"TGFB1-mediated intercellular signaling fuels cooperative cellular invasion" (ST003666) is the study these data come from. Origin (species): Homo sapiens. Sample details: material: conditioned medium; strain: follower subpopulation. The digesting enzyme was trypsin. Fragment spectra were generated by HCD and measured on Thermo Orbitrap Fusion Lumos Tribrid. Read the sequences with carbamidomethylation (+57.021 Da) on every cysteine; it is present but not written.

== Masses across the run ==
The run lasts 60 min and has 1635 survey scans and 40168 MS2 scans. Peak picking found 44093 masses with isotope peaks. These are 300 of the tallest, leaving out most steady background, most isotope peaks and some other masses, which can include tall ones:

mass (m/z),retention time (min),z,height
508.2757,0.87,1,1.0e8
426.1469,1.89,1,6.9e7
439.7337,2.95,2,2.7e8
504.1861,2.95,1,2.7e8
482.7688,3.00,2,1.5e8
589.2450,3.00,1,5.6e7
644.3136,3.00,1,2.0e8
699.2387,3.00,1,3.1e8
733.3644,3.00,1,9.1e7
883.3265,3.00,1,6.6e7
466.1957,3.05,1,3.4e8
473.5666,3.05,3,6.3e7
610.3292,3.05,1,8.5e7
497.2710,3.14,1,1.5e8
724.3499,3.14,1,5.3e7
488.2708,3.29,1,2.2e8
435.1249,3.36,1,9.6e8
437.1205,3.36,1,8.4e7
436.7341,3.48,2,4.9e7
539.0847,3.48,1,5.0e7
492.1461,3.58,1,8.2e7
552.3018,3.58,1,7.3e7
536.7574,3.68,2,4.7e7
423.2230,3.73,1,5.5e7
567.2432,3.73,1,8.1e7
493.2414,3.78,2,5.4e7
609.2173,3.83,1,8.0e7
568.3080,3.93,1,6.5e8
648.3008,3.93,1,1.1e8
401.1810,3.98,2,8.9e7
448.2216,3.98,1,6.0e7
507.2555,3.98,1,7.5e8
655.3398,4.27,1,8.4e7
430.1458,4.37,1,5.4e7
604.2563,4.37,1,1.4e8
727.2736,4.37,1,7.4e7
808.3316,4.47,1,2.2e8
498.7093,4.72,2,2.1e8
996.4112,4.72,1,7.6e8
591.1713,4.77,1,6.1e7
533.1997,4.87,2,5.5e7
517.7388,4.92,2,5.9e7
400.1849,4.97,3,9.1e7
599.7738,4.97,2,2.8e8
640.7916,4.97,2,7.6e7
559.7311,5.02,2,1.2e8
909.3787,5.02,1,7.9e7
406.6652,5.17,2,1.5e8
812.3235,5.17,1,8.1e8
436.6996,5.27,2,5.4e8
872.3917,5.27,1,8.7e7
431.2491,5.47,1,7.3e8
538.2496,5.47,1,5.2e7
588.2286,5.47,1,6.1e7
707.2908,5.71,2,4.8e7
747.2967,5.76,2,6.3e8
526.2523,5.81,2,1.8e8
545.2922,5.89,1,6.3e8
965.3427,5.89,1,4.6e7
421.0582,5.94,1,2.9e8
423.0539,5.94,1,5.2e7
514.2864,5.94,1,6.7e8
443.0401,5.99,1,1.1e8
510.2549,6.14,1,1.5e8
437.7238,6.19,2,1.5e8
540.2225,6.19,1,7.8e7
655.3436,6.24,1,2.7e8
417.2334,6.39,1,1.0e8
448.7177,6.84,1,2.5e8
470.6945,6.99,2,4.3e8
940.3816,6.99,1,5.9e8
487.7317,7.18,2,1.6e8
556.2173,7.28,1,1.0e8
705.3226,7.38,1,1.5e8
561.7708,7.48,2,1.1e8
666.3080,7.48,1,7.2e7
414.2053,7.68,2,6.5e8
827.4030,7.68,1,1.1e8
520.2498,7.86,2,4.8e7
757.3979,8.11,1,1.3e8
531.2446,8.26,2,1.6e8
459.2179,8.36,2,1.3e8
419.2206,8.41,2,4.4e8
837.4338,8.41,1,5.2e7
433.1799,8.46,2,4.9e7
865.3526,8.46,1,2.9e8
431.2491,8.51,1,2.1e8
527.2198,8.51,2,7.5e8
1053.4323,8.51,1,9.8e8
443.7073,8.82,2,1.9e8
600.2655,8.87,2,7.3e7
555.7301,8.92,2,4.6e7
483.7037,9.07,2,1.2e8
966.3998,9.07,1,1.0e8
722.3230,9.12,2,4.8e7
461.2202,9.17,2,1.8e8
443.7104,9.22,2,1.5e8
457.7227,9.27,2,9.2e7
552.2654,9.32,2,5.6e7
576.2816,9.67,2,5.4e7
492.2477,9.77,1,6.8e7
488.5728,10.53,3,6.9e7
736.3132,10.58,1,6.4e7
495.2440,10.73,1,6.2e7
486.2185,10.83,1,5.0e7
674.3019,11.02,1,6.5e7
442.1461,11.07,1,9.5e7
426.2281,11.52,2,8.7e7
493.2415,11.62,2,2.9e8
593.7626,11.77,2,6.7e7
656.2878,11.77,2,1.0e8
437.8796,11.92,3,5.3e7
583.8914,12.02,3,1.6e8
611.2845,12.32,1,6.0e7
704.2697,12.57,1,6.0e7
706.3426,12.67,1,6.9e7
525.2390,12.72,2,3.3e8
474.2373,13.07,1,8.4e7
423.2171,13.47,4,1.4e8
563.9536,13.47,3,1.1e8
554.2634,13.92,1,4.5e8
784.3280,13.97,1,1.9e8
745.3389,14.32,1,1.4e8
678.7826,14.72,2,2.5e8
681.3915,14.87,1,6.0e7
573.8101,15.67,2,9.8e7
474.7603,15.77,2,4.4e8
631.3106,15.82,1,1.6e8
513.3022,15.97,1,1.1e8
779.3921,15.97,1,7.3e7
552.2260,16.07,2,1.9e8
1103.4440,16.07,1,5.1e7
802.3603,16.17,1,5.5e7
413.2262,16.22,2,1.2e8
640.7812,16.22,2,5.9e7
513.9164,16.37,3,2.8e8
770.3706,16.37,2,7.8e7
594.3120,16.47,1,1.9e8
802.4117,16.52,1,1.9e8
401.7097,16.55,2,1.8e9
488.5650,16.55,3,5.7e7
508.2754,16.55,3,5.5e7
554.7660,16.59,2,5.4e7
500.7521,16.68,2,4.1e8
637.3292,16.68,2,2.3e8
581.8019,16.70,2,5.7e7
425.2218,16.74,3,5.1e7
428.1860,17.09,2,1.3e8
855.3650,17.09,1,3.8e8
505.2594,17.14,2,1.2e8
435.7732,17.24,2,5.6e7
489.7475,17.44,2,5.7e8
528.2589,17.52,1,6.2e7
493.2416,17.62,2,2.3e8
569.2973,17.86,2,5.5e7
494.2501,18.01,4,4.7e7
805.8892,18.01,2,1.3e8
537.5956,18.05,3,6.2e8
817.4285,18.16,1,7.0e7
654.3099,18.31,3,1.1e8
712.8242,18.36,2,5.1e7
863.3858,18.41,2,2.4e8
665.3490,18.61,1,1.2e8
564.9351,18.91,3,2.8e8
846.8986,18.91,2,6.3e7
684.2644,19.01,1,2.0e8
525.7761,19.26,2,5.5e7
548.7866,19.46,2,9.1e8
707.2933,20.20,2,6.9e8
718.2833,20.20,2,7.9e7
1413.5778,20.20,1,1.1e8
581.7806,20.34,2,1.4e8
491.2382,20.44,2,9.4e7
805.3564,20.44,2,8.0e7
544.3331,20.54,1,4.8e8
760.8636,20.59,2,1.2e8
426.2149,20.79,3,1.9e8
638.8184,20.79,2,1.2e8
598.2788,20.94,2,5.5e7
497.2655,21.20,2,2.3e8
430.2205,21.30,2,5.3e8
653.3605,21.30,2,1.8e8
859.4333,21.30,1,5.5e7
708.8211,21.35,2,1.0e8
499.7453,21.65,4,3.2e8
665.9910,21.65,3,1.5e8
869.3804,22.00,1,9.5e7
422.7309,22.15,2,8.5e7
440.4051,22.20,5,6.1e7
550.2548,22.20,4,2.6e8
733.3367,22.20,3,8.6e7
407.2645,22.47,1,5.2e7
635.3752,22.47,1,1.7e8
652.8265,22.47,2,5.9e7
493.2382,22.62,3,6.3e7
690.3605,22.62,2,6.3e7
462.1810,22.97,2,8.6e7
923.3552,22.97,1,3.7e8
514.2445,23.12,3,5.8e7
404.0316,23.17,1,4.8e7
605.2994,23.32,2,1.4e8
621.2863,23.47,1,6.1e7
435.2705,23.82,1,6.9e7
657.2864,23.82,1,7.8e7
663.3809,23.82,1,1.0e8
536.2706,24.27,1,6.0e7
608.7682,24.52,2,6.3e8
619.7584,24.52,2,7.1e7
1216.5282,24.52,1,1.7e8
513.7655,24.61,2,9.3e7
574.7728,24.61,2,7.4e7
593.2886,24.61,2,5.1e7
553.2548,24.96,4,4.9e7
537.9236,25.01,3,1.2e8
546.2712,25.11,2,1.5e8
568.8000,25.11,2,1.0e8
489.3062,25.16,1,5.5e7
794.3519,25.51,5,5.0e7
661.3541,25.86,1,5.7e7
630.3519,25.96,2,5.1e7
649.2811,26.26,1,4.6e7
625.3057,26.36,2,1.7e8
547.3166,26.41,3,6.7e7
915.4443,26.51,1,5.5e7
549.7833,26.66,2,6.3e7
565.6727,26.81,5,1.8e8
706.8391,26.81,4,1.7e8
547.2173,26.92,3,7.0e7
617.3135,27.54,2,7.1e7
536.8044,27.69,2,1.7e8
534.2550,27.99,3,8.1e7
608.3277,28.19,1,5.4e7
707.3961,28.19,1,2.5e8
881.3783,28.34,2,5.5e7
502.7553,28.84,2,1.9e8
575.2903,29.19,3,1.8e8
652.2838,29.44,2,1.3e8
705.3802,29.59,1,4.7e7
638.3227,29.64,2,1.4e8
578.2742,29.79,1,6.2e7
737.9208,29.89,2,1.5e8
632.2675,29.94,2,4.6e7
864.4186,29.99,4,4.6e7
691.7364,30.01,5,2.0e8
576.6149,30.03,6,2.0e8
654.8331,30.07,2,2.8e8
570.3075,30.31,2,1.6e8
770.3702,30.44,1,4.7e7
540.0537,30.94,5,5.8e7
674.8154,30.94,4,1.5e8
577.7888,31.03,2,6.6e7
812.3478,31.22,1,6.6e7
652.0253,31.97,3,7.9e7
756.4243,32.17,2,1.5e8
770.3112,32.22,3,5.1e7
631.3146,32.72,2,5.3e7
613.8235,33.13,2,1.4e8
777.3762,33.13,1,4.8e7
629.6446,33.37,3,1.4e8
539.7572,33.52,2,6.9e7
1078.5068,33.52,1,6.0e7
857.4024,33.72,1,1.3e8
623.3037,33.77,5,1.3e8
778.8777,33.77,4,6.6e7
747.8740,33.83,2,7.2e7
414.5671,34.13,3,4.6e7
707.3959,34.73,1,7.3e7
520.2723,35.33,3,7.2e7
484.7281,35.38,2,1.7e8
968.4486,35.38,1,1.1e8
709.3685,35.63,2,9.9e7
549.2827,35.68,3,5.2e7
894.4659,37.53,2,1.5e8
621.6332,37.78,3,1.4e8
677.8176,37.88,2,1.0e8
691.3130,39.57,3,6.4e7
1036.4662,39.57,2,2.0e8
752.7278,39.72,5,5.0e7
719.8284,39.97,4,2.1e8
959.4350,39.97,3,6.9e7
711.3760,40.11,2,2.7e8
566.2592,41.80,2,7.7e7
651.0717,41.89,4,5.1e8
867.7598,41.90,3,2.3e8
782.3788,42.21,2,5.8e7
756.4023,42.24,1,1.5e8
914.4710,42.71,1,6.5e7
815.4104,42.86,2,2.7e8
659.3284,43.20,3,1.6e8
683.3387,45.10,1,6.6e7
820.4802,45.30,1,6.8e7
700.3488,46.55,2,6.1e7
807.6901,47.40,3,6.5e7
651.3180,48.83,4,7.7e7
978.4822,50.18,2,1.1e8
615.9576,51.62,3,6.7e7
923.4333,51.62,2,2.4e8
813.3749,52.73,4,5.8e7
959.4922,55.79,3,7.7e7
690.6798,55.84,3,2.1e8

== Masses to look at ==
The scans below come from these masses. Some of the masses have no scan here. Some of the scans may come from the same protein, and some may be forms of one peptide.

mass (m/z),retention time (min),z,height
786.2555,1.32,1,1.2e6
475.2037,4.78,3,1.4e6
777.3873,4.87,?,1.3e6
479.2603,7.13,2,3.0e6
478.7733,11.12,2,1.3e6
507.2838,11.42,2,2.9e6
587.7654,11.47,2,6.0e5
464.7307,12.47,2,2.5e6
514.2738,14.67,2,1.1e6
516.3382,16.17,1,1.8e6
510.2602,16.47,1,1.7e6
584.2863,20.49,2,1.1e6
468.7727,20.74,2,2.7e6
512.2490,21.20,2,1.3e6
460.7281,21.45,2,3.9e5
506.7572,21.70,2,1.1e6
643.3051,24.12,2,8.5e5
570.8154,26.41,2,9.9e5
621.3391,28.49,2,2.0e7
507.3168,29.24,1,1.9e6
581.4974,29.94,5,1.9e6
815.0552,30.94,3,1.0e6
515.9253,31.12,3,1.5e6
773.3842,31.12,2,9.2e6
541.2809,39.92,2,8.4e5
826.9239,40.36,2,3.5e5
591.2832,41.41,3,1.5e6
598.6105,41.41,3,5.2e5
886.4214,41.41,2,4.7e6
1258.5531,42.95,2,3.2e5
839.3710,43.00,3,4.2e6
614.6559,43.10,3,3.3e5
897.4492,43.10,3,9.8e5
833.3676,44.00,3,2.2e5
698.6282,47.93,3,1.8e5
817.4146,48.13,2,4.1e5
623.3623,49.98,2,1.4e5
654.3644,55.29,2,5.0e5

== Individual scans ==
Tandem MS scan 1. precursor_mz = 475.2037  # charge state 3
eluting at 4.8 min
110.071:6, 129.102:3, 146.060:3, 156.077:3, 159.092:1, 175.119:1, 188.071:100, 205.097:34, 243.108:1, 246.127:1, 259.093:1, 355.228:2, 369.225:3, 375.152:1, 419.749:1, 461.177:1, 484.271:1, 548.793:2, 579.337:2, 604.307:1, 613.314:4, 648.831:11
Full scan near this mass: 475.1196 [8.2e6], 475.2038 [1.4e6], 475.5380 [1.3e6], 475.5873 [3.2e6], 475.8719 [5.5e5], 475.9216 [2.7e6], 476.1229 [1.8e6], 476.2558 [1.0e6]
ID: DGHQSSHGDIFSH (confidence 85%)
Protein: DnaJ homolog subfamily B member 11 (DNAJB11, Q9UBS4)
Labelled peaks: {"immonium H": 110.071, "y1": 156.077, "y2": 243.108, "b7++": 375.152, "b9++": 461.177}

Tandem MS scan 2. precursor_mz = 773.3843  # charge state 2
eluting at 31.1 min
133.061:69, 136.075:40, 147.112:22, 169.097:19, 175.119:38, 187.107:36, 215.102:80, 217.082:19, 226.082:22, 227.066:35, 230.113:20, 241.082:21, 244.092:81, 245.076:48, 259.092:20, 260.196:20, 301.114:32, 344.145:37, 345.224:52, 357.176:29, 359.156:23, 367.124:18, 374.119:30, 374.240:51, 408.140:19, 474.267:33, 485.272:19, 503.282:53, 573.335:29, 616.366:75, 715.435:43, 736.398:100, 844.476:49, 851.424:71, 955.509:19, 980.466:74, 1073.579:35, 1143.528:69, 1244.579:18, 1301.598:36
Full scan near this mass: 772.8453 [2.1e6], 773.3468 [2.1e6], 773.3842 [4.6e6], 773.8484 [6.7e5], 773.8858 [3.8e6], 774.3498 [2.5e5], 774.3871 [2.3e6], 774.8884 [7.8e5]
ID: VDEETQEVLENLK (confidence 99%)
Protein: 45 kDa calcium-binding protein (SDF4, Q9BRK5)
Labelled peaks: {"y1": 147.112, "a2": 187.107, "b2": 215.102, "y2": 260.196, "b3": 344.145, "internal QEV": 357.176, "internal ETQ": 359.156, "internal DEE": 374.119, "y3": 374.240, "y4-H2O": 485.272, "y4": 503.282, "y5": 616.366, "y6": 715.435, "y7": 844.476, "y8-NH3": 955.509, "y9": 1073.579}
Likely co-fragmented peptide: DQGTYEDYVEGLR, charge 2, m/z 772.85; its peaks: y1 175.119, b2 244.092, b3 301.114, y3 345.224, y4 474.267, y5 573.335, y6 736.398, y7 851.424, y8 980.466, y9 1143.528, y10 1244.579, y11 1301.598

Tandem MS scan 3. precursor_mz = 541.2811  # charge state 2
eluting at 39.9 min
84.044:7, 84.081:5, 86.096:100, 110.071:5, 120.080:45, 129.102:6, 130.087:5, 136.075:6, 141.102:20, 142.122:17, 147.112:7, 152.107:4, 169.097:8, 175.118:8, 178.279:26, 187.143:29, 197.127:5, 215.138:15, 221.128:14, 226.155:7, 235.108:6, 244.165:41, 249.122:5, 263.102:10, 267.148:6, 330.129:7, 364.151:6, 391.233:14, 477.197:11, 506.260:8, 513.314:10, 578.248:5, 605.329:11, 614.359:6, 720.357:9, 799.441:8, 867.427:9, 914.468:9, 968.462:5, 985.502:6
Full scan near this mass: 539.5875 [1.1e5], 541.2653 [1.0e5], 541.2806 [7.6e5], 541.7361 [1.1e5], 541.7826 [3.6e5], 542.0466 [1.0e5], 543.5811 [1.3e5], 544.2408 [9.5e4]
ID: ITFDVDFPK (confidence 99%)
Protein: DnaJ homolog subfamily B member 11 (DNAJB11, Q9UBS4)
Labelled peaks: {"immonium K-NH3": 84.081, "immonium L/I": 86.096, "immonium F": 120.080, "y1-H2O": 129.102, "y1-NH3": 130.087, "y1": 147.112, "a2": 187.143, "b2-H2O": 197.127, "b2": 215.138, "internal TF-CO": 221.128, "y2-H2O": 226.155, "internal FD-CO": 235.108, "y2": 244.165, "internal TF": 249.122, "internal FD": 263.102, "internal DVD": 330.129, "internal TFD": 364.151, "y3": 391.233, "internal FDVD": 477.197, "y4": 506.260, "y5": 605.329, "y6": 720.357, "y7": 867.427, "y8": 968.462}

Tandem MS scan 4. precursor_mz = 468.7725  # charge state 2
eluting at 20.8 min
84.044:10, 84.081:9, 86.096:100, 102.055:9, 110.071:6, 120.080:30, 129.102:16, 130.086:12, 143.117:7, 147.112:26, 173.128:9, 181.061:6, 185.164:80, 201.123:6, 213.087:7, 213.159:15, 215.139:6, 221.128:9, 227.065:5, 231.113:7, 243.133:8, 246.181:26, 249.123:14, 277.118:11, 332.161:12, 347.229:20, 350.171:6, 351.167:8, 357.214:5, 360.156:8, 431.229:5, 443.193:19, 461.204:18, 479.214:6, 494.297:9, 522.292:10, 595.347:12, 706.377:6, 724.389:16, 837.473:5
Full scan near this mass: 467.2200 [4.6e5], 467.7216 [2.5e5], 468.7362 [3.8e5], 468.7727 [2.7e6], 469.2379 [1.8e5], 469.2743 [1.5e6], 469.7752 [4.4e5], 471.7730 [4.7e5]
ID: VLETFTVK (confidence 99%)
Protein: CD9 antigen (CD9, P21926)
Labelled peaks: {"immonium E-H2O": 84.044, "immonium K-NH3": 84.081, "immonium L/I": 86.096, "immonium E": 102.055, "immonium F": 120.080, "y1-H2O": 129.102, "y1-NH3": 130.086, "y1": 147.112, "internal TV-CO": 173.128, "a2": 185.164, "internal TV": 201.123, "b2": 213.159, "internal LE-CO": 215.139, "internal TF-CO": 221.128, "internal TF-H2O": 231.113, "internal LE": 243.133, "y2": 246.181, "internal TF": 249.123, "internal TFT-H2O": 332.161, "y3": 347.229, "internal TFT": 350.171, "internal ETFT": 479.214, "y4": 494.297, "y5": 595.347, "y6-H2O": 706.377, "y6": 724.389, "y7": 837.473}

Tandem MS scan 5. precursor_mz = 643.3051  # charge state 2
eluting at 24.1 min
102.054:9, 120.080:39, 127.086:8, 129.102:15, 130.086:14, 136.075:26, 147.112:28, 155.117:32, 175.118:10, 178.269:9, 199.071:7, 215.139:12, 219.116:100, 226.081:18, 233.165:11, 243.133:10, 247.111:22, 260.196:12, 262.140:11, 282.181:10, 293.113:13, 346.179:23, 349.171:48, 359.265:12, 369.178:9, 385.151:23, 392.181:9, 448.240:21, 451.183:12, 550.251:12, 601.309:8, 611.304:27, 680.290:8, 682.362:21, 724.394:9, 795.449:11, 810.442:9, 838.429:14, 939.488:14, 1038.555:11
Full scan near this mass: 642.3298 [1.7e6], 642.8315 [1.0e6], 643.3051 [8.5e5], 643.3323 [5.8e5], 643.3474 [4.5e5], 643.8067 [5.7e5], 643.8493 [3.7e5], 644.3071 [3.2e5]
ID: ENGFNIYVSDK (confidence 99%)
Protein: Polypeptide N-acetylgalactosaminyltransferase 10 (GALNT10, Q86SR1)
Labelled peaks: {"a1": 102.054, "immonium F": 120.080, "y1-H2O": 129.102, "y1-NH3": 130.086, "immonium Y": 136.075, "y1": 147.112, "b2-H2O": 226.081, "y2": 262.140, "y3": 349.171, "y4": 448.240, "y5": 611.304, "y6": 724.394, "y7": 838.429}

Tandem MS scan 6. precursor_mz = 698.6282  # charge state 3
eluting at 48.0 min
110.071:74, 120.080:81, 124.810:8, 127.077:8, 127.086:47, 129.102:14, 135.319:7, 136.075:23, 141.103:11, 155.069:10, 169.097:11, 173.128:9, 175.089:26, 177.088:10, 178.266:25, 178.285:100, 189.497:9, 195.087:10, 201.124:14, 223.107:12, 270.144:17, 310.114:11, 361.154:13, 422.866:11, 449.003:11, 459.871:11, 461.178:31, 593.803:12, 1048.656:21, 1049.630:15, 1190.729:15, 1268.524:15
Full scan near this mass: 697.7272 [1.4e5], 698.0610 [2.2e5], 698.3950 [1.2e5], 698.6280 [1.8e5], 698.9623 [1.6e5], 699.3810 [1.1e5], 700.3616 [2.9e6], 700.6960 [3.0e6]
ID: DGHQSSHGDIFSHFFGDFG (confidence 60%)
Protein: DnaJ homolog subfamily B member 11 (DNAJB11, Q9UBS4), if the peptide is right
Labelled peaks: {"immonium H": 110.071, "immonium F": 120.080, "y2": 223.107, "b3": 310.114, "b9++": 461.178, "b12": 1268.524}

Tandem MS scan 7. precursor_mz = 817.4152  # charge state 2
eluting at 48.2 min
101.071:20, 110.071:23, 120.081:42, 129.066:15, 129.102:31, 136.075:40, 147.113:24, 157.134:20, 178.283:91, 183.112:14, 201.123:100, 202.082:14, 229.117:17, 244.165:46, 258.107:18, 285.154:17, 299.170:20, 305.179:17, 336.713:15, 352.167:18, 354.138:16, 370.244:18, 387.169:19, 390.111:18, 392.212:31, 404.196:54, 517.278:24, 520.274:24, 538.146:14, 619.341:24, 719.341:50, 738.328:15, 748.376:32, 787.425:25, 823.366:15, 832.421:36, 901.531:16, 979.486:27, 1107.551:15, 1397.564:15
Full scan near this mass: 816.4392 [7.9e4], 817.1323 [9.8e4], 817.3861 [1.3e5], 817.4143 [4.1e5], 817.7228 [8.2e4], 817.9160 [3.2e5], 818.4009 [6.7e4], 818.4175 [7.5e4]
ID: LAGGVEQFISDICPK (confidence 99%)
Protein: CD9 antigen (CD9, P21926)
Labelled peaks: {"immonium Q": 101.071, "immonium F": 120.081, "y1-H2O": 129.102, "y1": 147.113, "a2": 157.134, "y2": 244.165, "internal AGGV": 285.154, "b4": 299.170, "y3-NH3": 387.169, "y3": 404.196, "y4": 517.278, "y6": 719.341, "y7": 832.421, "y8": 979.486, "y9": 1107.551}

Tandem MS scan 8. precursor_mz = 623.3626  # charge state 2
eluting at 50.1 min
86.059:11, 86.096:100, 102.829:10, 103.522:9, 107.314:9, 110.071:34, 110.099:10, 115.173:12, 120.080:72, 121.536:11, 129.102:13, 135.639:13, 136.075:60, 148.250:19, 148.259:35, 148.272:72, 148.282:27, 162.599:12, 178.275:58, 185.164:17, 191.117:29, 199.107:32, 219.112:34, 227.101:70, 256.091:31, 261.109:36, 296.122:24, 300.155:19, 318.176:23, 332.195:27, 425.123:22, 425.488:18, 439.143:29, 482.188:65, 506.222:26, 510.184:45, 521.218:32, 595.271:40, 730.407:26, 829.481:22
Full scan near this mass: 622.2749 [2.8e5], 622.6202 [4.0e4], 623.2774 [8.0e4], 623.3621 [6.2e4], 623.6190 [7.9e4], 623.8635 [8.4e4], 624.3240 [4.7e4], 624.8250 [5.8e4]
ID: FALAIVEALNGK (confidence 40%)
Protein: Parkinson disease protein 7 (PARK7, Q99497), if the peptide is right
Labelled peaks: {"immonium L/I": 86.096, "immonium F": 120.080, "y1-H2O": 129.102, "a2": 191.117, "b2": 219.112, "internal VEA": 300.155, "y3": 318.176, "b3": 332.195, "y7": 730.407}

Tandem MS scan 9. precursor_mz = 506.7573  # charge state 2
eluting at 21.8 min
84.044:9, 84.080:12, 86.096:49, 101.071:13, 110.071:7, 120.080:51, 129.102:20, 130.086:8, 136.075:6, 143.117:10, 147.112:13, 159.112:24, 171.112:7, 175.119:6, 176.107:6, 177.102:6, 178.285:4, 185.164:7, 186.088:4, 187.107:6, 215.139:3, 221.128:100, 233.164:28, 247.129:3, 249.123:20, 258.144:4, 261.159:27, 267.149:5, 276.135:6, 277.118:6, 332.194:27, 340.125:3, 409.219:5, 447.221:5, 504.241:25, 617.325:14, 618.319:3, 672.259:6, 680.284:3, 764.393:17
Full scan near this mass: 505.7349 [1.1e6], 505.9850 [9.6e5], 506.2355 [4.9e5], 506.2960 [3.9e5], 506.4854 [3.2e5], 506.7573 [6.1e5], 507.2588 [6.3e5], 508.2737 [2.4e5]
ID: TFFLGDGQK (confidence 99%)
Protein: Polypeptide N-acetylgalactosaminyltransferase 10 (GALNT10, Q86SR1)
Labelled peaks: {"immonium Q-NH3": 84.044, "immonium K-NH3": 84.080, "immonium L/I": 86.096, "immonium Q": 101.071, "immonium F": 120.080, "y1-H2O": 129.102, "y1-NH3": 130.086, "internal LG-CO": 143.117, "y1": 147.112, "internal LG": 171.112, "internal GQ": 186.088, "a2": 221.128, "internal FL-CO": 233.164, "b2": 249.123, "y2-NH3": 258.144, "internal FL": 261.159, "y3": 332.194, "y4": 447.221, "y5": 504.241, "y6": 617.325, "y7": 764.393}

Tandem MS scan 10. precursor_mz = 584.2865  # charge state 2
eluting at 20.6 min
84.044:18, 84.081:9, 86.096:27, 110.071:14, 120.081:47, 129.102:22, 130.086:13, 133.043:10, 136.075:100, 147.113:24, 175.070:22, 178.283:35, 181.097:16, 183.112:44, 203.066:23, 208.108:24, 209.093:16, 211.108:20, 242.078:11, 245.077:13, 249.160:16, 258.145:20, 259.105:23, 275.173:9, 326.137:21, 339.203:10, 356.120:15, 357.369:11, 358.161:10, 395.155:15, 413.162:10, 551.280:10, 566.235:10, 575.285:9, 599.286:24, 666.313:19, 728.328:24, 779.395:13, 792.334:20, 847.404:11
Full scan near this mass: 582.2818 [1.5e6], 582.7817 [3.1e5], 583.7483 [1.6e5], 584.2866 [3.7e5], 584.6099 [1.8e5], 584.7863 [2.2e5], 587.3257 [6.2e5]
ID: QPYLDEFQK (confidence 99%)
Protein: Apolipoprotein A-I (APOA1, P15497, Bos taurus), a common contaminant
Labelled peaks: {"immonium E-H2O": 84.044, "immonium K-NH3": 84.081, "immonium L/I": 86.096, "immonium F": 120.081, "y1-H2O": 129.102, "y1-NH3": 130.086, "immonium Y": 136.075, "y1": 147.113, "b2-H2O": 208.108, "b2-NH3": 209.093, "internal DE": 245.077, "y2-NH3": 258.145, "y2": 275.173, "internal LDE": 358.161, "y4": 551.280, "precursor-H2O++": 575.285, "b5-H2O": 599.286, "y5": 666.313, "b6-H2O": 728.328, "y6": 779.395}

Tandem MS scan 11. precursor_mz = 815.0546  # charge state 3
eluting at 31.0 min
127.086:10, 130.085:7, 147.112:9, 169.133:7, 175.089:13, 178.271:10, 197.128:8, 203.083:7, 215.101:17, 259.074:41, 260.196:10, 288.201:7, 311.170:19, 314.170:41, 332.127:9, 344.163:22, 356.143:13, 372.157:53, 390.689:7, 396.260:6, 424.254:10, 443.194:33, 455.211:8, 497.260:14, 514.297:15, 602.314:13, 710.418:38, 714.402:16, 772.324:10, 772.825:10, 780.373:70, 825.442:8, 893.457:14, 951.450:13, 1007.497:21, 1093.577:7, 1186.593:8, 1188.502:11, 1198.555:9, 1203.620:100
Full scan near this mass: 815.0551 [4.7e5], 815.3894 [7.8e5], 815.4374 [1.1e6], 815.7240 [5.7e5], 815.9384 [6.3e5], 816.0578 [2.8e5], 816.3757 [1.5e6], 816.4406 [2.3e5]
ID: [Gln->pyro-Glu]-QM[Oxidation]IAVADENQNHHLEPEEVLK (confidence 90%)
Protein: 45 kDa calcium-binding protein (SDF4, Q9BRK5)
Labelled peaks: {"y1-NH3": 130.085, "y1": 147.112, "b2": 259.074, "y2": 260.196, "a3": 344.163, "internal EPE": 356.143, "b3": 372.157, "b4": 443.194, "internal PEEV": 455.211, "y6": 714.402, "y16++": 951.450, "y9": 1093.577}
Likely co-fragmented peptide: VDVIPVNLPGEHGQR, charge 2, m/z 815.44; its peaks: b2 215.101, b3 314.170, y7 780.373, y8 893.457, y9 1007.497, y11 1203.620

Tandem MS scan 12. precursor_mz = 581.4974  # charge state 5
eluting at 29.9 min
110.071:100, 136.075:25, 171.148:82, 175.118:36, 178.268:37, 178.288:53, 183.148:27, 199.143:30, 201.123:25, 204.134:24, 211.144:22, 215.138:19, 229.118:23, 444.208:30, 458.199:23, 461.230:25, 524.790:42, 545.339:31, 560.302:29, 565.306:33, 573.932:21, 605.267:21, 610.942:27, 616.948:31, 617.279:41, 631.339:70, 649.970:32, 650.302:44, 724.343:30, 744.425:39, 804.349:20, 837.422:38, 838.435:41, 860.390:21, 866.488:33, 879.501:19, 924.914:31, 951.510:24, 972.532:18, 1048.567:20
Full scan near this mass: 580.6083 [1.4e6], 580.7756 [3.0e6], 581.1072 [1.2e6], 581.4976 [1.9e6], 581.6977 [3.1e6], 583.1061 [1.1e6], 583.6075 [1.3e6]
ID: VVEINHEDLGHDHVSHLDILAVQEGK (confidence 90%)
Protein: Zinc transporter ZIP10 (SLC39A10, Q9ULF5)
Labelled peaks: {"immonium H": 110.071, "a2": 171.148, "b2": 199.143, "y2": 204.134, "y4-NH3": 444.208, "y4": 461.230, "y5": 560.302, "y6": 631.339, "y7": 744.425, "y9": 972.532}

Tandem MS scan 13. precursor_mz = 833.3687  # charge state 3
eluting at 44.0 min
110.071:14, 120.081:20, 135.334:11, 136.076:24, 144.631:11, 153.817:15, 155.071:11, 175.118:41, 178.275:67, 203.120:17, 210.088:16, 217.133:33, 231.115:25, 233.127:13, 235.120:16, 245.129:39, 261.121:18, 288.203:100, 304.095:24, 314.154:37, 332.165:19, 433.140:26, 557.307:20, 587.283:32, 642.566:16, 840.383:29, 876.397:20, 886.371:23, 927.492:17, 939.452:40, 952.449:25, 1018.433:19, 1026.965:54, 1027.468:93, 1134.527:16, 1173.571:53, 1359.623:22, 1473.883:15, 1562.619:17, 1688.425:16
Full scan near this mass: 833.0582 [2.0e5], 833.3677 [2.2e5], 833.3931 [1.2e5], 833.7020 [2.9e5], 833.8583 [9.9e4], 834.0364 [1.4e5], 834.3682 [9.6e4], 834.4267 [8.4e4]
ID: DGMEYPFIGEGEPHVD[Dehydrated]GEPGDLR (confidence 35%)
Protein: DnaJ homolog subfamily B member 11 (DNAJB11, Q9UBS4), if the peptide is right
Labelled peaks: {"immonium H": 110.071, "immonium F": 120.081, "immonium Y": 136.076, "y1": 175.118, "y2": 288.203, "b3": 304.095, "b4": 433.140, "y5": 557.307, "y11++": 587.283, "y8": 840.383, "y9": 939.452, "y11": 1173.571, "y13": 1359.623}

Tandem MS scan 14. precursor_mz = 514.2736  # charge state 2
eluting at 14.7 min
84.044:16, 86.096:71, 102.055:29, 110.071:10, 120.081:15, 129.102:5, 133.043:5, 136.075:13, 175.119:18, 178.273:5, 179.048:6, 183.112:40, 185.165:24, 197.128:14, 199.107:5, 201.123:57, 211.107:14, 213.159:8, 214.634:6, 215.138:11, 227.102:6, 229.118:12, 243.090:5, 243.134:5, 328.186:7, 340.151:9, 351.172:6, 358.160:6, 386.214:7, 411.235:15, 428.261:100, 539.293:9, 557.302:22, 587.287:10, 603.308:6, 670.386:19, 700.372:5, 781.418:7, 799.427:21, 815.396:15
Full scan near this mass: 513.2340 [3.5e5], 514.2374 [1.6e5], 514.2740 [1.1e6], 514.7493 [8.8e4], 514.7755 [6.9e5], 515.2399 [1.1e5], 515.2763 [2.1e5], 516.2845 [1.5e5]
ID: EVEIEPGVR (confidence 99%)
Protein: DnaJ homolog subfamily B member 11 (DNAJB11, Q9UBS4)
Labelled peaks: {"immonium E-H2O": 84.044, "immonium L/I": 86.096, "a1": 102.055, "y1": 175.119, "internal EP-CO": 199.107, "a2": 201.123, "b2-H2O": 211.107, "y4++": 214.634, "internal EI-CO": 215.138, "internal EP": 227.102, "b2": 229.118, "internal EI": 243.134, "b3-H2O": 340.151, "b3": 358.160, "y4-NH3": 411.235, "y4": 428.261, "y5-H2O": 539.293, "y5": 557.302, "y6": 670.386, "y7-H2O": 781.418, "y7": 799.427}

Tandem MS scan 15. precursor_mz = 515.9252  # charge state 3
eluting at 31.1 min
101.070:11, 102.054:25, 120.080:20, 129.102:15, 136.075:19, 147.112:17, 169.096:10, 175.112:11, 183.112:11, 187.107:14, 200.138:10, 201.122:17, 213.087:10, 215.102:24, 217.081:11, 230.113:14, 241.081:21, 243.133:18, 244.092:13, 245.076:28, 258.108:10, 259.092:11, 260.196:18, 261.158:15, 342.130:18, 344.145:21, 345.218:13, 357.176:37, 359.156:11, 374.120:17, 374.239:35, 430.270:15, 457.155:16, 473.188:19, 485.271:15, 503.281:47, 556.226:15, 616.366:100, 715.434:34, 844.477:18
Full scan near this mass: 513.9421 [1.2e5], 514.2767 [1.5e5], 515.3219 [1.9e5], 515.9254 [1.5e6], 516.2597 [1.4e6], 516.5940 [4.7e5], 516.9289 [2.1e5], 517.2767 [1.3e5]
The same neutral mass as scan 2, at another charge and at about the same time. The peaks in common include that scan's b3, y1, y2, y3, y4, y5, y6 and y7.
ID: VDEETQEVLENLK (confidence 99%)
Protein: 45 kDa calcium-binding protein (SDF4, Q9BRK5)
Labelled peaks: {"immonium Q": 101.070, "immonium E": 102.054, "y1-H2O": 129.102, "y1": 147.112, "a2": 187.107, "b2": 215.102, "internal DE-CO": 217.081, "internal TQ": 230.113, "internal EE-H2O": 241.081, "internal LE": 243.133, "internal EN": 244.092, "internal DE": 245.076, "internal QE": 258.108, "internal EE": 259.092, "y2": 260.196, "b3": 344.145, "internal QEV": 357.176, "internal ETQ": 359.156, "internal DEE": 374.120, "y3": 374.239, "b4": 473.188, "y4-H2O": 485.271, "y4": 503.281, "b5-H2O": 556.226, "y5": 616.366, "y6": 715.434, "y7": 844.477}

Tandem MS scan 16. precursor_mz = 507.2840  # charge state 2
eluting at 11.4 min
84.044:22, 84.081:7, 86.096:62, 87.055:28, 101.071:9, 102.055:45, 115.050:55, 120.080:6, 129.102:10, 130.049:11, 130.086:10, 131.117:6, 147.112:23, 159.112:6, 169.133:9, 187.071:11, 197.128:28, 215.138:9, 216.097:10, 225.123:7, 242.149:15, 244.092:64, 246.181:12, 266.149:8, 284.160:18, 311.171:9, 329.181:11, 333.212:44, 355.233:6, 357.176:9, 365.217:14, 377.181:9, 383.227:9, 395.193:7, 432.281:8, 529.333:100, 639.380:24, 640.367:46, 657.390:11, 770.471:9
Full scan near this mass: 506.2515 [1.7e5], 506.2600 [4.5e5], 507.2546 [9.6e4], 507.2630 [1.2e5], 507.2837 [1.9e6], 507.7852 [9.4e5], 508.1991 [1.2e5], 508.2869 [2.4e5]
ID: GGEIQPVSVK (confidence 99%)
Protein: 10 kDa heat shock protein, mitochondrial (HSPE1, P61604)
Labelled peaks: {"immonium E-H2O": 84.044, "immonium K-NH3": 84.081, "immonium L/I": 86.096, "a2": 87.055, "immonium Q": 101.071, "immonium E": 102.055, "b2": 115.050, "y1-H2O": 129.102, "y1-NH3": 130.086, "y1": 147.112, "internal PV-CO": 169.133, "internal GE": 187.071, "internal PV": 197.128, "a3": 216.097, "internal IQ": 242.149, "b3": 244.092, "y2": 246.181, "internal PVS-H2O": 266.149, "internal PVS": 284.160, "a4": 329.181, "y3": 333.212, "b4": 357.176, "internal PVSV": 383.227, "y4": 432.281, "y5": 529.333, "y6-H2O": 639.380, "y6-NH3": 640.367, "y6": 657.390, "y7": 770.471}

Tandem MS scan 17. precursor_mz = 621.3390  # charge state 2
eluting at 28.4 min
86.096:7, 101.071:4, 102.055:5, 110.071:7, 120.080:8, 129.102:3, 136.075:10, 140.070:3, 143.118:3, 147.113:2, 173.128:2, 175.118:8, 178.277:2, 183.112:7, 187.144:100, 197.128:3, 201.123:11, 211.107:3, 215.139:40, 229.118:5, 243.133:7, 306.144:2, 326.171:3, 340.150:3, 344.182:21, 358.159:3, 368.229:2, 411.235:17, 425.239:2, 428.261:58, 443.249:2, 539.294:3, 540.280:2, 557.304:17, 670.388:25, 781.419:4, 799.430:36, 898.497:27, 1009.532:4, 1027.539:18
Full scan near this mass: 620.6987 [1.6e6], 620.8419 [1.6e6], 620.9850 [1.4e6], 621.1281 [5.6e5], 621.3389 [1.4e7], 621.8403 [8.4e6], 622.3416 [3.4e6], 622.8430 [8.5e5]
Against scan 14, the neutral mass is about 214.13 Da heavier. Recurring here: that scan's y1, y4, y5, y6 and y7. Moved by the same mass: that scan's b2 to 443.249 (b4 here).
ID: TLEVEIEPGVR (confidence 99%)
Protein: DnaJ homolog subfamily B member 11 (DNAJB11, Q9UBS4)
Labelled peaks: {"immonium L/I": 86.096, "immonium E": 102.055, "y1": 175.118, "a2": 187.144, "b2-H2O": 197.128, "internal EV-CO": 201.123, "internal EV-H2O": 211.107, "b2": 215.139, "internal EV": 229.118, "internal LE": 243.133, "b3-H2O": 326.171, "internal EVE-H2O": 340.150, "b3": 344.182, "internal EVE": 358.159, "y4-NH3": 411.235, "b4-H2O": 425.239, "y4": 428.261, "b4": 443.249, "y5-H2O": 539.294, "y5-NH3": 540.280, "y5": 557.304, "y6": 670.388, "y7-H2O": 781.419, "y7": 799.430, "y8": 898.497, "y9-H2O": 1009.532, "y9": 1027.539}

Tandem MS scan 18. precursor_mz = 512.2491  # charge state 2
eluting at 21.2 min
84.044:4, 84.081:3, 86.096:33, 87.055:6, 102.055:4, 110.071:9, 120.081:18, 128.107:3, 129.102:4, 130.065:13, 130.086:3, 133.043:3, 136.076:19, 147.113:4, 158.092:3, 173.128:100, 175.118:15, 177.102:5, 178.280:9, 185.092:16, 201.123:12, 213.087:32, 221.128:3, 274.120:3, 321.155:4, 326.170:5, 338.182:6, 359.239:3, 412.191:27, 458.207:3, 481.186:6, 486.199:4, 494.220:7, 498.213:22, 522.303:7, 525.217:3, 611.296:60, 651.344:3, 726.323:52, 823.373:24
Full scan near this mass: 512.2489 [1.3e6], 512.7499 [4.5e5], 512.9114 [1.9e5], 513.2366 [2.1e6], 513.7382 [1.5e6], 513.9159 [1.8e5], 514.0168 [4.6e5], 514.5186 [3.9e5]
ID: SLPDICYR (confidence 99%)
Protein: CCHC-type zinc finger nucleic acid binding protein (CNBP, P62633)
Labelled peaks: {"immonium L/I": 86.096, "immonium C(cam)": 133.043, "immonium Y": 136.076, "y1-NH3": 158.092, "a2": 173.128, "y1": 175.118, "internal PD-CO": 185.092, "b2": 201.123, "internal PD": 213.087, "internal IC": 274.120, "y2-NH3": 321.155, "internal LPD": 326.170, "y2": 338.182, "y6++": 412.191, "y3-NH3": 481.186, "internal PDIC": 486.199, "y3": 498.213, "y4": 611.296, "y5": 726.323, "y6": 823.373}

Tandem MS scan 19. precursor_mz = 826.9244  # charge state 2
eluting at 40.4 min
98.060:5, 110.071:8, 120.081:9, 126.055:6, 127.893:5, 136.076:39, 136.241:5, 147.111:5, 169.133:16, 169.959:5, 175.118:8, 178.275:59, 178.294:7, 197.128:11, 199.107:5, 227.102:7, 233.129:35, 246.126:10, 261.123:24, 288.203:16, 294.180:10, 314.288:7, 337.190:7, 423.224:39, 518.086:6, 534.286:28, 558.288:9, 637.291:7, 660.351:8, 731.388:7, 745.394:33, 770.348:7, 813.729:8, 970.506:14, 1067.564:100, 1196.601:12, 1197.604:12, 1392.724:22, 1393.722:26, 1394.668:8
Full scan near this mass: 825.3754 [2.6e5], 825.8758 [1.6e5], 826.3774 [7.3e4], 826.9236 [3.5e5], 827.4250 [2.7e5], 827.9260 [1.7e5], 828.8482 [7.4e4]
ID: YPPVEPPAAAWGEIR (confidence 99%)
Protein: Polypeptide N-acetylgalactosaminyltransferase 10 (GALNT10, Q86SR1)
Labelled peaks: {"immonium Y": 136.076, "internal PV-CO": 169.133, "y1": 175.118, "internal PV": 197.128, "internal EP-CO": 199.107, "internal EP": 227.102, "a2": 233.129, "b2": 261.123, "y2": 288.203, "internal PPV": 294.180, "internal PPAA": 337.190, "internal PPVE": 423.224, "y10++": 534.286, "y5": 660.351, "y6": 731.388, "y14++": 745.394, "y9": 970.506, "y10": 1067.564, "y11": 1196.601, "y11 iso1": 1197.604, "y13": 1392.724, "y13 iso1": 1393.722}

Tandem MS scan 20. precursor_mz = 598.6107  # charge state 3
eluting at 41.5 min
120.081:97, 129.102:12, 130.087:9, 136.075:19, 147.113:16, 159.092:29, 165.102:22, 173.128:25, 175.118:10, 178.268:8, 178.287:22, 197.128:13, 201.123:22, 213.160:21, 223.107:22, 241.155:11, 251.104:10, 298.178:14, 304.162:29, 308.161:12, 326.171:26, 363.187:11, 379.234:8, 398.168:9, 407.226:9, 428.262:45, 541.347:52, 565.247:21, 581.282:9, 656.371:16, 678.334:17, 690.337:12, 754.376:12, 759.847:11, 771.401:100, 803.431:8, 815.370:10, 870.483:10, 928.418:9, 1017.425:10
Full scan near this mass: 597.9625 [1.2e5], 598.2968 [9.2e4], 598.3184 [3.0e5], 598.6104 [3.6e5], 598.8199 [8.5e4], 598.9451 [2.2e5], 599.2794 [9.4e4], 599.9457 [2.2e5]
ID: FQDLGAAYEVLSDSEK + a sodium ion in place of a proton (+21.982 Da) (site open) (confidence 40%)
Protein: DnaJ homolog subfamily B member 11 (DNAJB11, Q9UBS4), if the peptide is right
Labelled peaks: {"immonium F": 120.081, "y1-H2O": 129.102, "y1-NH3": 130.087, "immonium Y": 136.075, "y1": 147.113, "y3": 363.187, "y5": 565.247, "y6": 678.334, "y14++": 759.847, "y15-NH3++": 815.370, "y8": 928.418, "b9": 1017.425}

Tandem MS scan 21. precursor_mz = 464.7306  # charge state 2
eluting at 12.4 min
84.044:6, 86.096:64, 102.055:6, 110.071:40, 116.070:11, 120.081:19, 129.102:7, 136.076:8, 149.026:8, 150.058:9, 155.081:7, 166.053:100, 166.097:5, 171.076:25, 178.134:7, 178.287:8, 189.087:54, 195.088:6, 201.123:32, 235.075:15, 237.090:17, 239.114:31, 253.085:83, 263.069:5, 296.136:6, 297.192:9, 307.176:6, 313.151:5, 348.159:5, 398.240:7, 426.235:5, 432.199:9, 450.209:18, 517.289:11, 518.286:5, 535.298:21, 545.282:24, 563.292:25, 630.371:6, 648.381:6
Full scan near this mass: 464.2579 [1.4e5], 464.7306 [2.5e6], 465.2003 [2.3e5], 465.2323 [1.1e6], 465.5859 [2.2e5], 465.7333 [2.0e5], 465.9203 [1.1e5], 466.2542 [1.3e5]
ID: HTGPGILSM[Oxidation] (confidence 95%)
Protein: Peptidyl-prolyl cis-trans isomerase A (PPIA, P62937) (or a close relative)
Labelled peaks: {"immonium L/I": 86.096, "y1-CH4SO": 102.055, "immonium H": 110.071, "internal GP": 155.081, "y1": 166.053, "y2-CH4SO": 189.087, "internal LS": 201.123, "y2-H2O": 235.075, "b2": 239.114, "y2": 253.085, "b3": 296.136, "internal TGPG": 313.151, "y3-H2O": 348.159, "b5-H2O": 432.199, "b5": 450.209, "a6": 535.298, "b6-H2O": 545.282, "b6": 563.292}

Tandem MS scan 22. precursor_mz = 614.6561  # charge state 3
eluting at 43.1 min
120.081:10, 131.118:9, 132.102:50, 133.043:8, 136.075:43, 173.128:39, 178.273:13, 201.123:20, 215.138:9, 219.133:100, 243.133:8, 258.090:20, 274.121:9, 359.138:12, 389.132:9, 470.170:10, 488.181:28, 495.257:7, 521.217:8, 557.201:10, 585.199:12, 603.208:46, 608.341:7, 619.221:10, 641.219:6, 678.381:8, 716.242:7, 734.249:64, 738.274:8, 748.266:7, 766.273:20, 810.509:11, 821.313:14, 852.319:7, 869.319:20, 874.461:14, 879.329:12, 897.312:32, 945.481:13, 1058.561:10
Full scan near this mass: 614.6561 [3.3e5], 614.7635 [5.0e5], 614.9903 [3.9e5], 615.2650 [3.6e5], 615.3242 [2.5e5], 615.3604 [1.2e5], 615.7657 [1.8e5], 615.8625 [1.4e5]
ID: ICAGPTALLAHEIGFGSK (confidence 85%)
Protein: Parkinson disease protein 7 (PARK7, Q99497)
Labelled peaks: {"immonium F": 120.081, "immonium C(cam)": 133.043, "b2": 274.121, "y5": 495.257, "y6": 608.341, "y9": 945.481, "y10": 1058.561}

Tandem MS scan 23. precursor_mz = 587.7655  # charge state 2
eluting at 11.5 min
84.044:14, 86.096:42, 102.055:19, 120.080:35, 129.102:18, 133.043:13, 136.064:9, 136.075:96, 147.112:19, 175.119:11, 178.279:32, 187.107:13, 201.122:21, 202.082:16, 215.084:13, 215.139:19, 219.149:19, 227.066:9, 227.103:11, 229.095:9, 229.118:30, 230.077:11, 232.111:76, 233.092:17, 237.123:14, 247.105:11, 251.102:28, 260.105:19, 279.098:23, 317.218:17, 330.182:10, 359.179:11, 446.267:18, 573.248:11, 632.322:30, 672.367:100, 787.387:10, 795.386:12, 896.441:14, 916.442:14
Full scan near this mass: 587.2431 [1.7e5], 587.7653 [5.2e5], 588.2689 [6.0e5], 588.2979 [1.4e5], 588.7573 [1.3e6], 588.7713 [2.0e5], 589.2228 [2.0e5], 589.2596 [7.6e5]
ID: YDTYGEEGLK (confidence 99%)
Protein: DnaJ homolog subfamily B member 11 (DNAJB11, Q9UBS4)
Labelled peaks: {"immonium E-H2O": 84.044, "immonium L/I": 86.096, "immonium E": 102.055, "y1-H2O": 129.102, "immonium Y": 136.075, "y1": 147.112, "a2": 251.102, "b2": 279.098, "y3": 317.218, "y4": 446.267, "y6": 632.322, "y7": 795.386, "y8": 896.441}

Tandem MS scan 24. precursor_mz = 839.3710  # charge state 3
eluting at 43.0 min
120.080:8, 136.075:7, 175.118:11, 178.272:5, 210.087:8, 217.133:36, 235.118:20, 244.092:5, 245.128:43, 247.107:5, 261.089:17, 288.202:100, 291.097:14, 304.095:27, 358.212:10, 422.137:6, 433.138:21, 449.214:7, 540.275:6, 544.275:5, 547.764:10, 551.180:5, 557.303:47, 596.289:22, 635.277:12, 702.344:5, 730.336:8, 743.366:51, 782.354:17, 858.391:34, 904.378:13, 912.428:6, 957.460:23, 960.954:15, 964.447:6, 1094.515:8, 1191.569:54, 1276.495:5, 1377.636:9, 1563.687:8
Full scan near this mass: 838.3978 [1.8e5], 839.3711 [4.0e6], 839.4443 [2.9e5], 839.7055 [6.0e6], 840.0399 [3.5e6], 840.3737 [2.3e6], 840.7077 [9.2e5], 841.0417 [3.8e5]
ID: DGMEYPFIGEGEPHVDGEPGDLR (confidence 99%)
Protein: DnaJ homolog subfamily B member 11 (DNAJB11, Q9UBS4)
Labelled peaks: {"immonium F": 120.080, "immonium Y": 136.075, "y1": 175.118, "internal PF-CO": 217.133, "internal PH": 235.118, "internal GEG": 244.092, "internal PF": 245.128, "internal ME": 261.089, "y2": 288.202, "b3": 304.095, "internal PFI": 358.212, "b4": 433.138, "internal PHVD": 449.214, "y5-NH3": 540.275, "internal PFIGE": 544.275, "y10++": 547.764, "y5": 557.303, "y11++": 596.289, "internal PHVDGE": 635.277, "y7": 743.366, "y15++": 782.354, "y8": 858.391, "y17++": 912.428, "y9": 957.460, "y18++": 960.954, "y10": 1094.515, "y11": 1191.569, "y13": 1377.636, "y15": 1563.687}

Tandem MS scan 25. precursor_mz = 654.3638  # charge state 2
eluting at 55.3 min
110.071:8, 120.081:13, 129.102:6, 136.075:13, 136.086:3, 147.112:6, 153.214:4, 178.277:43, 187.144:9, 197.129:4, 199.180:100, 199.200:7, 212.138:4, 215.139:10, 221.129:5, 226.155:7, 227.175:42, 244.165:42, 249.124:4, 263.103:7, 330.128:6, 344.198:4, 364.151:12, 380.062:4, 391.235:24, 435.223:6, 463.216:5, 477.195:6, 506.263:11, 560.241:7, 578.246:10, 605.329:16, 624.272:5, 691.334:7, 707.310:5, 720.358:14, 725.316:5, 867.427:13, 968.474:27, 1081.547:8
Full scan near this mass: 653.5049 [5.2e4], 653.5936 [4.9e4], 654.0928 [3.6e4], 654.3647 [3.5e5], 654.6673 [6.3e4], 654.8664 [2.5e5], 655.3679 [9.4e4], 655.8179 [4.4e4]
Compared with scan 3, the neutral mass is about 226.17 Da heavier. Recurring here: scan 3's y1, y2, y3, y4, y5, y6, y7 and y8.
ID: LIITFDVDFPK (confidence 99%)
Protein: DnaJ homolog subfamily B member 11 (DNAJB11, Q9UBS4)
Labelled peaks: {"immonium F": 120.081, "y1-H2O": 129.102, "y1": 147.112, "internal IT-CO": 187.144, "internal IT-H2O": 197.129, "a2": 199.180, "internal IT": 215.139, "internal TF-CO": 221.129, "y2-H2O": 226.155, "b2": 227.175, "y2": 244.165, "internal TF": 249.124, "internal FD": 263.103, "internal DVD": 330.128, "internal TFD": 364.151, "y3": 391.235, "internal TFDV": 463.216, "internal FDVD": 477.195, "y4": 506.263, "y5": 605.329, "y6": 720.358, "y7": 867.427, "y8": 968.474, "y9": 1081.547}

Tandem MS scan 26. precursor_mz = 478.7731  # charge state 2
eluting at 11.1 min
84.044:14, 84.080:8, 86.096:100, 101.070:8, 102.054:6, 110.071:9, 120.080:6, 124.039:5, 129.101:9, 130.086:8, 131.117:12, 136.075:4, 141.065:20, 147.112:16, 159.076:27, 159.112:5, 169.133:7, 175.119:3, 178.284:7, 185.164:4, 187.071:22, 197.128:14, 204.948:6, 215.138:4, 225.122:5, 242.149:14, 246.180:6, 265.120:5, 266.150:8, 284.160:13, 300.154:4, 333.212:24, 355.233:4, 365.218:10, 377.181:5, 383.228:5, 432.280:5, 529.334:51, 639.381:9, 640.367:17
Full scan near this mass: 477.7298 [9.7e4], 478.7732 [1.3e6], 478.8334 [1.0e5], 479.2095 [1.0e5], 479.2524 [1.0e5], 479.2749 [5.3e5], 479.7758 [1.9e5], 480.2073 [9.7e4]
Compared with scan 16, the neutral mass is about 57.02 Da lighter. The peaks in common include that scan's y1, y2, y3, y4 and y5. Moved by the same mass: scan 16's b3 to 187.071 (b2 here), b4 to 300.154 (b3 here).
ID: GEIQPVSVK (confidence 99%)
Protein: 10 kDa heat shock protein, mitochondrial (HSPE1, P61604)
Labelled peaks: {"immonium E-H2O": 84.044, "immonium K-NH3": 84.080, "immonium L/I": 86.096, "immonium Q": 101.070, "immonium E": 102.054, "y1-H2O": 129.101, "y1-NH3": 130.086, "y1": 147.112, "a2": 159.076, "internal PV-CO": 169.133, "b2": 187.071, "internal PV": 197.128, "internal IQ": 242.149, "y2": 246.180, "internal PVS-H2O": 266.150, "internal PVS": 284.160, "b3": 300.154, "y3": 333.212, "internal PVSV": 383.228, "y4": 432.280, "y5": 529.334, "y6-H2O": 639.381, "y6-NH3": 640.367}

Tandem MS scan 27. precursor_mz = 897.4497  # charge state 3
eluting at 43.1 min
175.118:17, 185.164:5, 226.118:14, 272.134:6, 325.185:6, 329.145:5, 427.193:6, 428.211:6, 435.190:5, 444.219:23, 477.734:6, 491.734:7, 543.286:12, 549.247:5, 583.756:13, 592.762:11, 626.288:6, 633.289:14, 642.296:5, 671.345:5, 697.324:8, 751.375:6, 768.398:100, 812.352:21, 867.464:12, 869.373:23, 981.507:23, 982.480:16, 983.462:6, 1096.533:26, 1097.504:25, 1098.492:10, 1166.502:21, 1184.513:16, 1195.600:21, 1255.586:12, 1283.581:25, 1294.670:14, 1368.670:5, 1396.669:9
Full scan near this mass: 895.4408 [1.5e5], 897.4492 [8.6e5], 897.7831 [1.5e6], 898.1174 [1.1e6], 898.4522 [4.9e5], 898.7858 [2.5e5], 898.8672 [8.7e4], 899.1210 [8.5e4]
ID: DRPQEADGIDSVIVVDNVPQVGPDR (confidence 99%)
Protein: Eukaryotic translation initiation factor 3 subunit B (EIF3B, P55884)
Labelled peaks: {"y1": 175.118, "internal PQ": 226.118, "b2": 272.134, "internal VPQ": 325.185, "internal QEA": 329.145, "y4-NH3": 427.193, "internal VVDN": 428.211, "b8++": 435.190, "y4": 444.219, "b9++": 491.734, "y5": 543.286, "b10++": 549.247, "b11-H2O++": 583.756, "b11++": 592.762, "b5": 626.288, "b12-H2O++": 633.289, "b12++": 642.296, "y6": 671.345, "b6": 697.324, "y7-NH3": 751.375, "y7": 768.398, "b7": 812.352, "y8": 867.464, "b8": 869.373, "y9": 981.507, "y10": 1096.533, "b11-H2O": 1166.502, "b11": 1184.513, "y11": 1195.600, "a12": 1255.586, "b12": 1283.581, "y12": 1294.670, "a13": 1368.670, "b13": 1396.669}

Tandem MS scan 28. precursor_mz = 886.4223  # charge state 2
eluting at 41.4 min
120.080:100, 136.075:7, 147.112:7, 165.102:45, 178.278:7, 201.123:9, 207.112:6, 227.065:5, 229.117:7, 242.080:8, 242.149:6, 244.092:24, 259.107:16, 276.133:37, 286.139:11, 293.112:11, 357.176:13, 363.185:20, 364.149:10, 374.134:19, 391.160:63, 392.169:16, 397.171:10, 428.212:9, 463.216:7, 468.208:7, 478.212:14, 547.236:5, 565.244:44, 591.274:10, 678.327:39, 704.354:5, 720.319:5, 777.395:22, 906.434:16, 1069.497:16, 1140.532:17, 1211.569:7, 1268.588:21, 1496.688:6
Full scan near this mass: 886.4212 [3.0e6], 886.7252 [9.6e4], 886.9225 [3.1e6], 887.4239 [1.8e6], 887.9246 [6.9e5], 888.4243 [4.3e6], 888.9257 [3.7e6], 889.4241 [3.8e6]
ID: FQDLGAAYEVLSDSEK (confidence 99%)
Protein: DnaJ homolog subfamily B member 11 (DNAJB11, Q9UBS4)
Labelled peaks: {"immonium F": 120.080, "immonium Y": 136.075, "y1": 147.112, "internal LS": 201.123, "internal DL": 229.117, "internal LGA": 242.149, "internal QD": 244.092, "b2-NH3": 259.107, "b2": 276.133, "internal DLG": 286.139, "internal YE": 293.112, "internal QDL": 357.176, "y3": 363.185, "internal AYE": 364.149, "b3-NH3": 374.134, "b3": 391.160, "internal AYEV": 463.216, "y4": 478.212, "y5-H2O": 547.236, "y5": 565.244, "y6": 678.327, "y7": 777.395, "y8": 906.434, "y9": 1069.497, "y10": 1140.532, "y11": 1211.569, "y12": 1268.588, "b14": 1496.688}

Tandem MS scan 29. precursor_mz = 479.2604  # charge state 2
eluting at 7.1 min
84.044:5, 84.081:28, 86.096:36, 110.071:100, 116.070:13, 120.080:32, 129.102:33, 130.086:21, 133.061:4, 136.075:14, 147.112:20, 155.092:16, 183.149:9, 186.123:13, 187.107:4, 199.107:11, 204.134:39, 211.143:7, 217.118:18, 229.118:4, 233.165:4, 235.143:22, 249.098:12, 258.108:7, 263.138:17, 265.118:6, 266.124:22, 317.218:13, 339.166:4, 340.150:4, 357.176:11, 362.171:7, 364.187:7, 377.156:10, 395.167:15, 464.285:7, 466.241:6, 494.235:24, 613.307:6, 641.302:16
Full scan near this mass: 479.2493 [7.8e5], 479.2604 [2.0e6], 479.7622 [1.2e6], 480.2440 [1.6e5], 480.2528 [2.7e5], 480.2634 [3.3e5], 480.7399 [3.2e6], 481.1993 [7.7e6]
ID: HQEVFLGK (confidence 99%)
Protein: 45 kDa calcium-binding protein (SDF4, Q9BRK5)
Labelled peaks: {"immonium E-H2O": 84.044, "immonium K-NH3": 84.081, "immonium L/I": 86.096, "immonium H": 110.071, "immonium F": 120.080, "y1-H2O": 129.102, "y1-NH3": 130.086, "y1": 147.112, "y2-H2O": 186.123, "y2-NH3": 187.107, "y2": 204.134, "internal EV": 229.118, "b2-NH3": 249.098, "internal QE": 258.108, "b2": 266.124, "y3": 317.218, "internal QEV-H2O": 339.166, "internal QEV": 357.176, "b3-H2O": 377.156, "b3": 395.167, "y4": 464.285, "a4": 466.241, "b4": 494.235, "a5": 613.307, "b5": 641.302}

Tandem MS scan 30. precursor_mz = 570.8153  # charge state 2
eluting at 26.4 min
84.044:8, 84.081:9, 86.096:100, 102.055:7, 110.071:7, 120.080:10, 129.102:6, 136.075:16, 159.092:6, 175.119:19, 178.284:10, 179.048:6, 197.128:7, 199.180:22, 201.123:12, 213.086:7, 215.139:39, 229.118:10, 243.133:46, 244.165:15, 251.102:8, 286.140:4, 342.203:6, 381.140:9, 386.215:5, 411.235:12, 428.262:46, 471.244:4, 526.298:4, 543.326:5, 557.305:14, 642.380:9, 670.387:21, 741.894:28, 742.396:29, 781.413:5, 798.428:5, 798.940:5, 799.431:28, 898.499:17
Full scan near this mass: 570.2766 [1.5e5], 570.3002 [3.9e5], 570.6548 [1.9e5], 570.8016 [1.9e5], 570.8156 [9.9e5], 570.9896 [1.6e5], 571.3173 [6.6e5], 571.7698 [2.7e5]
Relative to scan 17, this peptide measures about 101.05 Da lighter. Shared peaks include that scan's y1, y4, y5, y6, y7 and y8. Moved by the same mass: scan 17's b3 to 243.133 (b2 here), b4 to 342.203 (b3 here).
ID: LEVEIEPGVR (confidence 99%)
Protein: DnaJ homolog subfamily B member 11 (DNAJB11, Q9UBS4)
Labelled peaks: {"immonium E-H2O": 84.044, "immonium L/I": 86.096, "immonium E": 102.055, "y1": 175.119, "internal EV-CO": 201.123, "a2": 215.139, "internal EV": 229.118, "b2": 243.133, "b3": 342.203, "y4-NH3": 411.235, "y4": 428.262, "b4": 471.244, "y5": 557.305, "y6": 670.387, "y7-H2O": 781.413, "y7": 799.431, "y8": 898.499}

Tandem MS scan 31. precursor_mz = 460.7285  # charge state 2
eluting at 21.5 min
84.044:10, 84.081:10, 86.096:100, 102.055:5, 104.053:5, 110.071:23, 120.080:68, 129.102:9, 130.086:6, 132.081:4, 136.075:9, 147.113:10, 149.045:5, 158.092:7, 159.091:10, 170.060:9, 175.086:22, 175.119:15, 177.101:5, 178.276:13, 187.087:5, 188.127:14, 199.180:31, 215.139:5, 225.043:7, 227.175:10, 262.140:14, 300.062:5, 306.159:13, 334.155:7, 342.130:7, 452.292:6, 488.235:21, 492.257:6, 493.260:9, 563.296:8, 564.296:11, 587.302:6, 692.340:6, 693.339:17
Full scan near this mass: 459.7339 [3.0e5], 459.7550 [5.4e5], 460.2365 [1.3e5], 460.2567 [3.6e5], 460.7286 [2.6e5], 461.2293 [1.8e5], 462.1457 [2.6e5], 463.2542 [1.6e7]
ID: FWVPEDK (confidence 60%)
Protein: Eukaryotic translation initiation factor 3 subunit B (EIF3B, P55884), if the peptide is right
Labelled peaks: {"immonium E-H2O": 84.044, "immonium K-NH3": 84.081, "immonium E": 102.055, "immonium F": 120.080, "y1-H2O": 129.102, "y1-NH3": 130.086, "y1": 147.113, "immonium W": 159.091, "y2": 262.140, "a2": 306.159, "b2": 334.155, "internal PED": 342.130, "y4": 488.235, "y5": 587.302}

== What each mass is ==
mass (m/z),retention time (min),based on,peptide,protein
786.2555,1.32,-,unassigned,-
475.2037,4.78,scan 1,DGHQSSHGDIFSH,DNAJB11
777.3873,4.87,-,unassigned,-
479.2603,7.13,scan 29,HQEVFLGK,SDF4
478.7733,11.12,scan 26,GEIQPVSVK,HSPE1
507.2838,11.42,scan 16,GGEIQPVSVK,HSPE1
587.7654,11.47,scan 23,YDTYGEEGLK,DNAJB11
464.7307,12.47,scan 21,HTGPGILSM[Oxidation],PPIA (or a close relative)
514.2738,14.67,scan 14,EVEIEPGVR,DNAJB11
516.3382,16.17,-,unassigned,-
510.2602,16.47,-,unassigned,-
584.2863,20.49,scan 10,QPYLDEFQK,"APOA1 of Bos taurus, a contaminant"
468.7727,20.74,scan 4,VLETFTVK,CD9
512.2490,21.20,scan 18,SLPDICYR,CNBP
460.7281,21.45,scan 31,FWVPEDK (uncertain),"EIF3B, if the peptide is right"
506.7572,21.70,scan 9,TFFLGDGQK,GALNT10
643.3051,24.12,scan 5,ENGFNIYVSDK,GALNT10
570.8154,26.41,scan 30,LEVEIEPGVR,DNAJB11
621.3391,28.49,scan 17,TLEVEIEPGVR,DNAJB11
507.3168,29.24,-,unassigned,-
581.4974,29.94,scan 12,VVEINHEDLGHDHVSHLDILAVQEGK,SLC39A10
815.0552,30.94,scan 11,[Gln->pyro-Glu]-QM[Oxidation]IAVADENQNHHLEPEEVLK,SDF4
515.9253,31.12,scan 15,VDEETQEVLENLK,SDF4
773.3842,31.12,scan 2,VDEETQEVLENLK,SDF4
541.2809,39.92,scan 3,ITFDVDFPK,DNAJB11
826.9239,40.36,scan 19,YPPVEPPAAAWGEIR,GALNT10
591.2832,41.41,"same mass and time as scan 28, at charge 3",FQDLGAAYEVLSDSEK,DNAJB11
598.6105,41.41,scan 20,FQDLGAAYEVLSDSEK with a sodium ion in place of a proton (+21.982 Da) (unlocalised) (only a guess),"DNAJB11, if the peptide is right"
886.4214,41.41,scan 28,FQDLGAAYEVLSDSEK,DNAJB11
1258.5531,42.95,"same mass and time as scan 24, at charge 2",DGMEYPFIGEGEPHVDGEPGDLR,DNAJB11
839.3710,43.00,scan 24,DGMEYPFIGEGEPHVDGEPGDLR,DNAJB11
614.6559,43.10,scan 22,ICAGPTALLAHEIGFGSK,PARK7
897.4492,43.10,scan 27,DRPQEADGIDSVIVVDNVPQVGPDR,EIF3B
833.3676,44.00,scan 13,DGMEYPFIGEGEPHVD[Dehydrated]GEPGDLR (only a guess),"DNAJB11, if the peptide is right"
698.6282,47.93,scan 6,DGHQSSHGDIFSHFFGDFG (uncertain),"DNAJB11, if the peptide is right"
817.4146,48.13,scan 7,LAGGVEQFISDICPK,CD9
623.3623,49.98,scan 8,FALAIVEALNGK (only a guess),"PARK7, if the peptide is right"
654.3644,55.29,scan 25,LIITFDVDFPK,DNAJB11

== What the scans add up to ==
- Scans 1, 3, 14, 17, 23, 24, 25, 28 and 30: 9 peptides of DnaJ homolog subfamily B member 11 (DNAJB11, Q9UBS4). These scans cover residues 67-82, 86-108, 207-240 and 318-328 of its 358 residues. Scans 6, 13 and 20 may belong here too.
- Scans 2, 11, 15 and 29: 3 peptides of 45 kDa calcium-binding protein (SDF4, Q9BRK5). These scans cover residues 78-85, 189-201 and 321-341 of its 362 residues.
- Scans 4 and 7: 2 peptides of CD9 antigen (CD9, P21926). These scans cover residues 155-169 and 172-179 of its 228 residues.
- Scans 5, 9 and 19: 3 peptides of Polypeptide N-acetylgalactosaminyltransferase 10 (GALNT10, Q86SR1). These scans cover residues 62-70, 110-120 and 450-464 of its 603 residues.
- Scans 16 and 26: 2 peptides of 10 kDa heat shock protein, mitochondrial (HSPE1, P61604). These scans cover residues 57-66 of its 102 residues.